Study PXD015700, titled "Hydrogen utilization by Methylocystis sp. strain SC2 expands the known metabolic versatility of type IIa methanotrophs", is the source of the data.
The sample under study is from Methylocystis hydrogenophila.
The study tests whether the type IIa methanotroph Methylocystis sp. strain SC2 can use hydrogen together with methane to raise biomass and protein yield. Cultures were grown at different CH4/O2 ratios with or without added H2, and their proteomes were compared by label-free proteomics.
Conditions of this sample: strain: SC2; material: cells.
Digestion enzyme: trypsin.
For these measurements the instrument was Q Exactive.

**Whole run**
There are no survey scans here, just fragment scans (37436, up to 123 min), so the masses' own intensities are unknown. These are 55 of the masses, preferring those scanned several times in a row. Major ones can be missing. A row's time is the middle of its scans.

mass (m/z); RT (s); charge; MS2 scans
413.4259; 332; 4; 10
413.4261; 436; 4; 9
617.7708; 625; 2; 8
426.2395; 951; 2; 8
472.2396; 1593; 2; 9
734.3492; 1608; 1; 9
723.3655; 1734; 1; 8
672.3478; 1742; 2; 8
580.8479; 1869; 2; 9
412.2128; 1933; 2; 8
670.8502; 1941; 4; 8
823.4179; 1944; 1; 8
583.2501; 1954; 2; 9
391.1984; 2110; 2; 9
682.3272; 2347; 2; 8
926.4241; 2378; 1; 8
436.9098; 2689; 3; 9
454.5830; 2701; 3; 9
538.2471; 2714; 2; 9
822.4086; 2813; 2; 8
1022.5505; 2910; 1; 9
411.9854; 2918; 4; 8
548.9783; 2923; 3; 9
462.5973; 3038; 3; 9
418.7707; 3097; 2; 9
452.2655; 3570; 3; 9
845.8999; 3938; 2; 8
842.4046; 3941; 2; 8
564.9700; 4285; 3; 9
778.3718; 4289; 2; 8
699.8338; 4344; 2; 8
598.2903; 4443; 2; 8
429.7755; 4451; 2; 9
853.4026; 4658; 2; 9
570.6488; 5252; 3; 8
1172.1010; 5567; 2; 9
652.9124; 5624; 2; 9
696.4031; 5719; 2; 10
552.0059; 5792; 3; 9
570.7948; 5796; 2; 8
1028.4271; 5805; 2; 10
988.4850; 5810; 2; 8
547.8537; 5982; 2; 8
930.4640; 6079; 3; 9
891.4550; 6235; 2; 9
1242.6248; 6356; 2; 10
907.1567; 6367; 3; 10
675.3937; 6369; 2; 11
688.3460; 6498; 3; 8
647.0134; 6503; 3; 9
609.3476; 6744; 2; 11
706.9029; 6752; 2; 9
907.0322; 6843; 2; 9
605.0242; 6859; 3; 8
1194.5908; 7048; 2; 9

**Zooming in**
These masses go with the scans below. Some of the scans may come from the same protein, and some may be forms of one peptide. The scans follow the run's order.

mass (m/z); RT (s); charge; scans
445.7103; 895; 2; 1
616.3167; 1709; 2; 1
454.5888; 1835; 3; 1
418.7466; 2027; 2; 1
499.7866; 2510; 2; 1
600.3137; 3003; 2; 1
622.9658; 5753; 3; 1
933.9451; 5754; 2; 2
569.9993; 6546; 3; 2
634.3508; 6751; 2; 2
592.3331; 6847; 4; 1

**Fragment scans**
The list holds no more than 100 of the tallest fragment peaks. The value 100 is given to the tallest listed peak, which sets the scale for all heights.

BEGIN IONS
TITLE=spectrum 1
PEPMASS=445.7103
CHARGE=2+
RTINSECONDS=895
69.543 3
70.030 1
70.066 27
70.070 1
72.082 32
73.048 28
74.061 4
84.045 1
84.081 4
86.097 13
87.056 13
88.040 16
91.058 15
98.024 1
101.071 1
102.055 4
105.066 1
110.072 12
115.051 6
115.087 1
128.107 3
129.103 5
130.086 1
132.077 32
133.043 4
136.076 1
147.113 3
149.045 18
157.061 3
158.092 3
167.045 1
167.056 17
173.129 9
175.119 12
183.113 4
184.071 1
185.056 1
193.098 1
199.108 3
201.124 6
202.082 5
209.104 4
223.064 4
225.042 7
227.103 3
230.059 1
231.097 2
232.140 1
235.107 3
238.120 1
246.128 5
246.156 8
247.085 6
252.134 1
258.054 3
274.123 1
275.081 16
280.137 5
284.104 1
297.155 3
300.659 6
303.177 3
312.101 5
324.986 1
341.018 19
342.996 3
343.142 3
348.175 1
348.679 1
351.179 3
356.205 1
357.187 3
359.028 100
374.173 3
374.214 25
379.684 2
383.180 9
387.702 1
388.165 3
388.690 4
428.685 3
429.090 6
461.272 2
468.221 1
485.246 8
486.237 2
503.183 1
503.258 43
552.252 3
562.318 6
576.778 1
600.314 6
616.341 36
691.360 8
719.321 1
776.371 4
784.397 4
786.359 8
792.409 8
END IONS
What it could be:
* NC[+57.0215]LEQAR 0.99
Assigned peaks:
175.12  y1
246.16  y2
374.21  y3
503.26  y4
252.13  y4 2+
616.34  y5
776.37  y6
388.69  y6 2+
275.08  b2
388.17  b3
158.09  y1-NH3
356.21  y3-H2O
357.19  y3-NH3
485.25  y4-H2O
379.68  y6-H2O 2+
258.05  b2-NH3
87.06  a1
247.09  a2
84.05  Imm-E-H2O
86.10  Imm-L/I
101.07  Imm-Q
102.06  Imm-E
133.04  Imm-C(cam)

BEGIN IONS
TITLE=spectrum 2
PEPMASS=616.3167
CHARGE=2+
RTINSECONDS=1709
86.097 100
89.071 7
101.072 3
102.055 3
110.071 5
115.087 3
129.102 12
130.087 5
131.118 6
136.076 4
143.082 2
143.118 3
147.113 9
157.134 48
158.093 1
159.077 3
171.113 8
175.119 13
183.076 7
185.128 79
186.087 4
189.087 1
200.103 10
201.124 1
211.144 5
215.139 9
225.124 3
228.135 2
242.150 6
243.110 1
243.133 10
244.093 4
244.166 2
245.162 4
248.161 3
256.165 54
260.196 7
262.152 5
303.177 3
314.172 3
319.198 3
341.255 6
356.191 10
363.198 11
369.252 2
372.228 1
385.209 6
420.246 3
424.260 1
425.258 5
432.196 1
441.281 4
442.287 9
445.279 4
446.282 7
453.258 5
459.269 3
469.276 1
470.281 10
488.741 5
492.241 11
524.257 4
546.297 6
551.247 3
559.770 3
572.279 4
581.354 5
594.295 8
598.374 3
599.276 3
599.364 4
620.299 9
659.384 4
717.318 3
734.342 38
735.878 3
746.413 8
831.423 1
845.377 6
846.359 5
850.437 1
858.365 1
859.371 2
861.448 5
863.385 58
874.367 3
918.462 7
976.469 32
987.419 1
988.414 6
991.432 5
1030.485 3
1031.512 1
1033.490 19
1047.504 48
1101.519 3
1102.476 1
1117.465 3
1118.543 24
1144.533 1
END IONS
What it could be:
* IAALENQETSR 0.99
Assigned peaks:
175.12  y1
262.15  y2
363.20  y3
492.24  y4
620.30  y5
734.34  y6
863.39  y7
432.20  y7 2+
976.47  y8
488.74  y8 2+
1047.50  y9
524.26  y9 2+
1118.54  y10
559.77  y10 2+
185.13  b2
256.17  b3
369.25  b4
158.09  y1-NH3
717.32  y6-NH3
845.38  y7-H2O
846.36  y7-NH3
1030.49  y9-NH3
1101.52  y10-NH3
157.13  a2
341.26  a4
115.09  AA-CO internal
143.08  AA internal
189.09  TS internal
215.14  LE-CO internal
225.12  LE-H2O internal
243.11  NQ internal
243.13  LE internal
244.09  EN internal
314.17  ALE internal
385.21  AALE internal
86.10  Imm-L/I
101.07  Imm-Q
102.06  Imm-E
Likely co-fragmented peptide: AQDGDSLSGVAGR (2+), giving b2 200.10, y3 303.18, y5 459.27, y6 546.30, y7 659.38, y8 746.41, y10 918.46, y11 1033.49

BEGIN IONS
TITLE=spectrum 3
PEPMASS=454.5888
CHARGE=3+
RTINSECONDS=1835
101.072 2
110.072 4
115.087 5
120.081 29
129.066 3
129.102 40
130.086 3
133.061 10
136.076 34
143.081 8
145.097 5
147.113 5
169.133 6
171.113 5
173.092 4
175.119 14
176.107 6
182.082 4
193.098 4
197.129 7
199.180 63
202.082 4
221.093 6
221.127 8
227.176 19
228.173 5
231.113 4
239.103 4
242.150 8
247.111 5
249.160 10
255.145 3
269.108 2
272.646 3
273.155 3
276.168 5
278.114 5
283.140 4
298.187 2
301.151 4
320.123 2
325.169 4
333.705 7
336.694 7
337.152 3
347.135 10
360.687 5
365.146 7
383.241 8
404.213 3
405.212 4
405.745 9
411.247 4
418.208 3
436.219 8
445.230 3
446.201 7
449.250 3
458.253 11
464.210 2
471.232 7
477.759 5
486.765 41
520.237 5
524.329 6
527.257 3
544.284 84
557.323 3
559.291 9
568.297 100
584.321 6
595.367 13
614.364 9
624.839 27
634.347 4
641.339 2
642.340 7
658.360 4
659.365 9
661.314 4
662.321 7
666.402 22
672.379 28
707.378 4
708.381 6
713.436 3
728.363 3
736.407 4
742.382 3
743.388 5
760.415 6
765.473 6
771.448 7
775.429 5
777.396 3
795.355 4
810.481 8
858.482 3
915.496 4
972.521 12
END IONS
What it could be:
* ILYGGSVKPSNAR 0.99
Assigned peaks:
175.12  y1
544.28  y5
272.65  y5 2+
672.38  y6
336.69  y6 2+
771.45  y7
858.48  y8
915.50  y9
458.25  y9 2+
972.52  y10
486.77  y10 2+
568.30  y11 2+
624.84  y12 2+
227.18  b2
527.26  y5-NH3
449.25  y9-H2O 2+
477.76  y10-H2O 2+
559.29  y11-H2O 2+
199.18  a2
193.10  YG-CO internal
202.08  SN internal
221.09  YG internal
228.17  VK internal
278.11  YGG internal
301.15  GGSV internal
365.15  YGGS internal
136.08  Imm-Y

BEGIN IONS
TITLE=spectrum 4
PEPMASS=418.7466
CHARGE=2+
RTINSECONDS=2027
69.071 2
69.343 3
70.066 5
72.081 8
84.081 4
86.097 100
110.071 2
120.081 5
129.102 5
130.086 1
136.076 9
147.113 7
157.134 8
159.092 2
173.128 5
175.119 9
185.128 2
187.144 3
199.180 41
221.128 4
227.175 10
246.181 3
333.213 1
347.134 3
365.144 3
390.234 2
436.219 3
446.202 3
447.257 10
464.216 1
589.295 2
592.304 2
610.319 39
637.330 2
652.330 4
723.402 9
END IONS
Against scan 3, this peptide measures about 525.27 Da lighter. Recurring here: scan 3's b2. Shifted by that mass: that scan's y6 to 147.11 (y1 here), y7 to 246.18 (y2 here), y8 to 333.21 (y3 here).
What it could be:
* ILYGGSVK 0.99
Assigned peaks:
147.11  y1
246.18  y2
333.21  y3
610.32  y6
723.40  y7
227.18  b2
390.23  b3
447.26  b4
129.10  y1-H2O
130.09  y1-NH3
592.30  y6-H2O
199.18  a2
365.14  YGGS internal
72.08  Imm-V
84.08  Imm-K-NH3
86.10  Imm-L/I
136.08  Imm-Y

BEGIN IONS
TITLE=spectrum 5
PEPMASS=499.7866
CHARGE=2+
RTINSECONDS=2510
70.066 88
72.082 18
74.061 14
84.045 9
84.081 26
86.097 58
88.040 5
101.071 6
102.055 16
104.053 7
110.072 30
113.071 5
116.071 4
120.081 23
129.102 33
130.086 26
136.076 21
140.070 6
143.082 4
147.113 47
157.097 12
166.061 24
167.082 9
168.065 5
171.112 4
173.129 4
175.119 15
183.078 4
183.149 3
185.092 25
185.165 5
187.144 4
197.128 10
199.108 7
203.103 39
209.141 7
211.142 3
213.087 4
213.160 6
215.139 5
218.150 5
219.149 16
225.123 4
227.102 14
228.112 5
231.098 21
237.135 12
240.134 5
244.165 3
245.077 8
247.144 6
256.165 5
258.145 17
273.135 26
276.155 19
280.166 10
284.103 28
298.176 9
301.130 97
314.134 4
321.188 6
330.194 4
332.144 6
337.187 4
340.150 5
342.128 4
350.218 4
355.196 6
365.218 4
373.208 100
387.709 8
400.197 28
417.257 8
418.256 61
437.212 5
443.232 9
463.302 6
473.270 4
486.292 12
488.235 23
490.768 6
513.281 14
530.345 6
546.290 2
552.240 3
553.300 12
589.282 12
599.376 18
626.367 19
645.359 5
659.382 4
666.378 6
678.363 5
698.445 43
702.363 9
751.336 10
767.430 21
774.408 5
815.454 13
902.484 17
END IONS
What it could be:
* YHVLLPEK 0.99
Assigned peaks:
147.11  y1
276.16  y2
373.21  y3
486.29  y4
599.38  y5
698.45  y6
418.26  y7 2+
301.13  b2
400.20  b3
513.28  b4
626.37  b5
129.10  y1-H2O
130.09  y1-NH3
258.15  y2-H2O
355.20  y3-H2O
273.14  a2
183.15  LP-CO internal
185.17  VL-CO internal
199.11  PE-CO internal
209.14  HV-CO internal
211.14  LP internal
213.16  VL internal
227.10  PE internal
237.14  HV internal
350.22  HVL internal
463.30  HVLL internal
70.07  Imm-P
72.08  Imm-V
84.05  Imm-E-H2O
84.08  Imm-K-NH3
86.10  Imm-L/I
102.06  Imm-E
110.07  Imm-H
136.08  Imm-Y

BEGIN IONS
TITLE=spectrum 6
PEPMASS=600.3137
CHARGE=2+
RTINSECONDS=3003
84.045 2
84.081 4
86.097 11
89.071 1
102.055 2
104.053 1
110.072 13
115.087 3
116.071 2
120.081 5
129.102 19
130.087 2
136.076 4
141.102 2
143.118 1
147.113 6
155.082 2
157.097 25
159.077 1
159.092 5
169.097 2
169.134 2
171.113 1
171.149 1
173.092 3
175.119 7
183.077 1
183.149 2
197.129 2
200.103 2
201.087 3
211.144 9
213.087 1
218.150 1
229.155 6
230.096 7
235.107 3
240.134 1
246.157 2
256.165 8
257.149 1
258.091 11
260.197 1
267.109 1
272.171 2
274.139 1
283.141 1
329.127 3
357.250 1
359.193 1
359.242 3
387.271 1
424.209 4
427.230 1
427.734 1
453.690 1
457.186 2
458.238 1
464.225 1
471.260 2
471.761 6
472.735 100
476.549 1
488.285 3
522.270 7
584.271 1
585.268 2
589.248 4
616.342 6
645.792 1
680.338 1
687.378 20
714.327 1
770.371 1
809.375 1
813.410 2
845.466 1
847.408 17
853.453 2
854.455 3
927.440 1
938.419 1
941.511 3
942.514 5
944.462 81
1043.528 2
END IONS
What it could be:
* GVVPC[+57.0215]AQELAR 0.99
Assigned peaks:
175.12  y1
246.16  y2
359.24  y3
488.29  y4
616.34  y5
687.38  y6
847.41  y7
424.21  y7 2+
944.46  y8
472.74  y8 2+
1043.53  y9
522.27  y9 2+
157.10  b2
256.17  b3
471.26  y4-NH3
927.44  y8-NH3
464.23  y8-NH3 2+
129.10  a2
169.13  VP-CO internal
197.13  VP internal
200.10  AQ internal
230.10  PC[+57.0215]-CO internal
258.09  PC[+57.0215] internal
329.13  PC[+57.0215]A internal
457.19  PC[+57.0215]AQ internal
84.05  Imm-E-H2O
86.10  Imm-L/I
102.06  Imm-E

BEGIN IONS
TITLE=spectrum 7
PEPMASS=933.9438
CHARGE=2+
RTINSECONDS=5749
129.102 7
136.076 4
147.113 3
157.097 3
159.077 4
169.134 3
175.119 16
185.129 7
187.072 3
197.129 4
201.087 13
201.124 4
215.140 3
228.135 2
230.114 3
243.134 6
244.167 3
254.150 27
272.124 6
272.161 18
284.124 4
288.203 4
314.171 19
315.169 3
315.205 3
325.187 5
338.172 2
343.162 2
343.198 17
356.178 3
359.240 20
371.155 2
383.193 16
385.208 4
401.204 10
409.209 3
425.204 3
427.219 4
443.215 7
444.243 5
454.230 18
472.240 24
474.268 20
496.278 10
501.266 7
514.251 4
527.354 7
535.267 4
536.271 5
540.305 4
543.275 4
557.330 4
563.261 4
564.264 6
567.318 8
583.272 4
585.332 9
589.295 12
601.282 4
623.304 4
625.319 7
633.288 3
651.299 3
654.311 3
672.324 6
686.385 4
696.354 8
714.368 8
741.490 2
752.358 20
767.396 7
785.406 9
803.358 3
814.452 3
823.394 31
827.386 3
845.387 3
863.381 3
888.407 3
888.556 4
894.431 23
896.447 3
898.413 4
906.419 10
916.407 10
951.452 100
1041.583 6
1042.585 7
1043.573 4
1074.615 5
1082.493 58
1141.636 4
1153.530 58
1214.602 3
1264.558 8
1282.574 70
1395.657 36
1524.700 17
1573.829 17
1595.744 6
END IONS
What it could be:
* ASLAEIEAMGAAYDDALR 0.99
Assigned peaks:
175.12  y1
288.20  y2
359.24  y3
474.27  y4
589.30  y5
752.36  y6
823.39  y7
894.43  y8
951.45  y9
1082.49  y10
1153.53  y11
1282.57  y12
1395.66  y13
1524.70  y14
1595.74  y15
159.08  b2
272.16  b3
343.20  b4
472.24  b5
714.37  b7
785.41  b8
1264.56  y12-H2O
254.15  b3-H2O
325.19  b4-H2O
454.23  b5-H2O
567.32  b6-H2O
696.35  b7-H2O
767.40  b8-H2O
244.17  a3
315.21  a4
444.24  a5
185.13  LA internal
187.07  DA internal
201.09  AE internal
201.12  SL internal
215.14  EI-CO internal
243.13  EI internal
314.17  LAE internal
401.20  SLAE internal
443.22  AEIE internal
136.08  Imm-Y

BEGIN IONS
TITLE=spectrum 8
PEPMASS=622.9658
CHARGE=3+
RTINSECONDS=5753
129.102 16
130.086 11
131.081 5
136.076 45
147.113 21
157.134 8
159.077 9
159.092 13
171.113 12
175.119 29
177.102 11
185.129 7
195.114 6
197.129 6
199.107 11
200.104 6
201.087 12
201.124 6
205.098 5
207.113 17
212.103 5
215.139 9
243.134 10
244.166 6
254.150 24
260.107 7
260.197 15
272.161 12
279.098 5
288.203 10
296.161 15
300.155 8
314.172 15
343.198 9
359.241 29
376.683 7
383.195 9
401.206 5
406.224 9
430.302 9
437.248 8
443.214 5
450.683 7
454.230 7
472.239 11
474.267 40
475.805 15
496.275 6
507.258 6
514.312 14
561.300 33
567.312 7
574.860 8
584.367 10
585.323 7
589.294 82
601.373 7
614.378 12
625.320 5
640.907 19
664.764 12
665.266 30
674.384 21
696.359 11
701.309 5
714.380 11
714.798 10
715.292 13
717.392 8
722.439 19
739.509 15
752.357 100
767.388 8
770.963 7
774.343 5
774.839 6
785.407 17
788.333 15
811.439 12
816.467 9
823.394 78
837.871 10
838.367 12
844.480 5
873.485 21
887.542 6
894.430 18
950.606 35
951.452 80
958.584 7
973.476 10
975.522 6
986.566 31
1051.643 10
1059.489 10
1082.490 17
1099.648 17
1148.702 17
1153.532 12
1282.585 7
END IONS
The same neutral mass as scan 7, at another charge and at about the same time. Shared peaks include that scan's y5, y6, y7, y8, y9, y10, y11 and y12.
What it could be:
* ASLAEIEAMGAAYDDALR 0.99
Assigned peaks:
175.12  y1
288.20  y2
359.24  y3
474.27  y4
589.29  y5
752.36  y6
376.68  y6 2+
823.39  y7
894.43  y8
951.45  y9
1082.49  y10
1153.53  y11
1282.59  y12
159.08  b2
272.16  b3
343.20  b4
472.24  b5
585.32  b6
785.41  b8
973.48  b10
254.15  b3-H2O
454.23  b5-H2O
567.31  b6-H2O
696.36  b7-H2O
767.39  b8-H2O
131.08  a2
244.17  a3
157.13  LA-CO internal
185.13  LA internal
200.10  GAA internal
201.09  AE internal
201.12  SL internal
215.14  EI-CO internal
243.13  EI internal
260.11  AMG internal
279.10  YD internal
296.16  LAE-H2O internal
300.16  DAL internal
314.17  LAE internal
401.21  SLAE internal
443.21  AEIE internal
136.08  Imm-Y

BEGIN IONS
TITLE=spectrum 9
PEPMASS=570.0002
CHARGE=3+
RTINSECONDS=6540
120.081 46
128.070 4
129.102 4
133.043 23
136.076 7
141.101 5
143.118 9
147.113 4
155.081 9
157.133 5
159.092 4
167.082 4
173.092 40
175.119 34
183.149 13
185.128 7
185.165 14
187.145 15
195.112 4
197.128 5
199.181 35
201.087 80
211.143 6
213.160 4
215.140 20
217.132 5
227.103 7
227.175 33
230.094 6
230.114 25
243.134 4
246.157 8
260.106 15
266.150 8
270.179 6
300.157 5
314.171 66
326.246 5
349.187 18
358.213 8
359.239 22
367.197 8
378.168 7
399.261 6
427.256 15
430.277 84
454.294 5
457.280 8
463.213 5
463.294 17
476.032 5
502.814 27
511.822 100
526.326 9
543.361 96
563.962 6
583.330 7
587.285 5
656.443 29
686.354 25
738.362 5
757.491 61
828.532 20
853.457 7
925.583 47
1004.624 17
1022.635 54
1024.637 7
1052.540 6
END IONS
What it could be: unknown

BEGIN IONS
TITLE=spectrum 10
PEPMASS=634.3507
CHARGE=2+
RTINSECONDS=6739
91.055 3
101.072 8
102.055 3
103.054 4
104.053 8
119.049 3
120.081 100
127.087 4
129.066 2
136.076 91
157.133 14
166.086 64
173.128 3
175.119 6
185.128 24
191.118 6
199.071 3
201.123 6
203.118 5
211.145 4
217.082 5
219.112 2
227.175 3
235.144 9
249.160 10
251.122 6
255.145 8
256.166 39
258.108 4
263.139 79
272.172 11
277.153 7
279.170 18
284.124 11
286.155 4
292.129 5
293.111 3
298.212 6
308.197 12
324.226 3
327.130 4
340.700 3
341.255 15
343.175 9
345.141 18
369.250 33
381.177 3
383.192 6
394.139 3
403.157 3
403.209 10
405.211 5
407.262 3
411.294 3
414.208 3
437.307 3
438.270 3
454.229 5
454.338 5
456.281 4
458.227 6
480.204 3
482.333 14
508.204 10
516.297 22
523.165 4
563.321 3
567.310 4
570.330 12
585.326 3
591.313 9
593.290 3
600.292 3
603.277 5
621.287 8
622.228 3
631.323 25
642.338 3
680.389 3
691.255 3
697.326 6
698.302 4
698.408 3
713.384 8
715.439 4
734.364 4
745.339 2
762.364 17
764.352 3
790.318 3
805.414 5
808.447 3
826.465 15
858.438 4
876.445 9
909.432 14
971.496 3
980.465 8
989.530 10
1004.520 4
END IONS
What it could be:
* LAALISEQYLF 0.95
Assigned peaks:
166.09  y1
279.17  y2
185.13  b2
256.17  b3
369.25  b4
482.33  b5
698.41  b7
826.47  b8
989.53  b9
157.13  a2
341.26  a4
454.34  a5
173.13  IS-CO internal
199.07  SE-H2O internal
201.12  IS internal
217.08  SE internal
227.18  LI internal
249.16  YL-CO internal
258.11  EQ internal
277.15  YL internal
292.13  QY internal
298.21  ALI internal
327.13  SEQ-H2O internal
345.14  SEQ internal
405.21  QYL internal
458.23  ISEQ internal
508.20  SEQY internal
101.07  Imm-Q
102.06  Imm-E
120.08  Imm-F
136.08  Imm-Y

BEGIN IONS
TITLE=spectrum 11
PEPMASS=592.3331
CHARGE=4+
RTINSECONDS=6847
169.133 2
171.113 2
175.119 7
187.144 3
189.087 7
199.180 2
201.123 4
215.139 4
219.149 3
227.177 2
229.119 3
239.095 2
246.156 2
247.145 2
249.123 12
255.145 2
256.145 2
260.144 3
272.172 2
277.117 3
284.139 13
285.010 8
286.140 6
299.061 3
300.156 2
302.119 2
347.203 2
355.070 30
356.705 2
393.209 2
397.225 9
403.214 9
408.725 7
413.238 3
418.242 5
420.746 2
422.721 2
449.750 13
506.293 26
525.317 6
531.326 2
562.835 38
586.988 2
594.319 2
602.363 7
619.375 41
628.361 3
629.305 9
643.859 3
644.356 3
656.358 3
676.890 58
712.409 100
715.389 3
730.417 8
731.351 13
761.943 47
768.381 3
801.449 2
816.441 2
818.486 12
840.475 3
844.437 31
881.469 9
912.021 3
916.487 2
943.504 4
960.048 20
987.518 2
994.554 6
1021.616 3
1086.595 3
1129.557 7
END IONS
What it could be:
* TSMKPWLVADLLILRPEMPR 0.99
Assigned peaks:
175.12  y1
272.17  y2
403.21  y3
629.31  y5
393.21  y6 2+
449.75  y7 2+
506.29  y8 2+
562.84  y9 2+
619.38  y10 2+
676.89  y11 2+
712.41  y12 2+
761.94  y13 2+
818.49  y14 2+
960.05  y16 2+
189.09  b2
731.35  b6
844.44  b7
422.72  b7 2+
943.50  b8
255.15  y2-NH3
768.38  y6-NH3
881.47  y7-NH3
994.55  y8-NH3
302.12  b3-H2O
816.44  a7
171.11  VA internal
199.18  LL-CO internal
201.12  DL-CO internal
227.18  LL internal
229.12  DL internal
256.15  PW-CO internal
260.14  MK internal
284.14  PW internal
286.14  VAD internal
300.16  ADL internal
397.23  PWL internal
413.24  ADLL internal
525.32  KPWL internal

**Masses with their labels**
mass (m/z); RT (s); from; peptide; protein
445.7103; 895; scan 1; NC[+57.0215]LEQAR; Alpha-E domain-containing protein (A0ABX6EG92)
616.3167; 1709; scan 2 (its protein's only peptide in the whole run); IAALENQETSR; AI-2E family transporter (A0ABX6EHH1) (rests on one peptide)
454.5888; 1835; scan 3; ILYGGSVKPSNAR; tpiA
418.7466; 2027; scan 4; ILYGGSVK; tpiA
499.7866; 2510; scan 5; YHVLLPEK; Alpha-E domain-containing protein (A0ABX6EG92)
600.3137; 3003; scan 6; GVVPC[+57.0215]AQELAR; Alpha-E domain-containing protein (A0ABX6EG92)
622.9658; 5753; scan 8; ASLAEIEAMGAAYDDALR; tpiA
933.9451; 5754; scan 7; ASLAEIEAMGAAYDDALR; tpiA
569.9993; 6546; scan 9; not assigned; -
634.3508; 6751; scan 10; LAALISEQYLF; Alpha-E domain-containing protein (A0ABX6EG92)
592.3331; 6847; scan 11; TSMKPWLVADLLILRPEMPR; Alpha-E domain-containing protein (A0ABX6EG92)

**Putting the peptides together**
- Scans 1, 5, 6, 10 and 11: 5 peptides of Alpha-E domain-containing protein (F7D13_05975, A0ABX6EG92, Methylocystis rosea). These scans cover residues 87-93, 125-135, 184-191, 222-241 and 305-315 of its 315 residues.
- Scans 3, 4, 7 and 8: 3 peptides of Triosephosphate isomerase (tpiA, A0A3G8M4C7, Methylocystis rosea). These scans cover residues 18-35 and 207-219 of its 262 residues.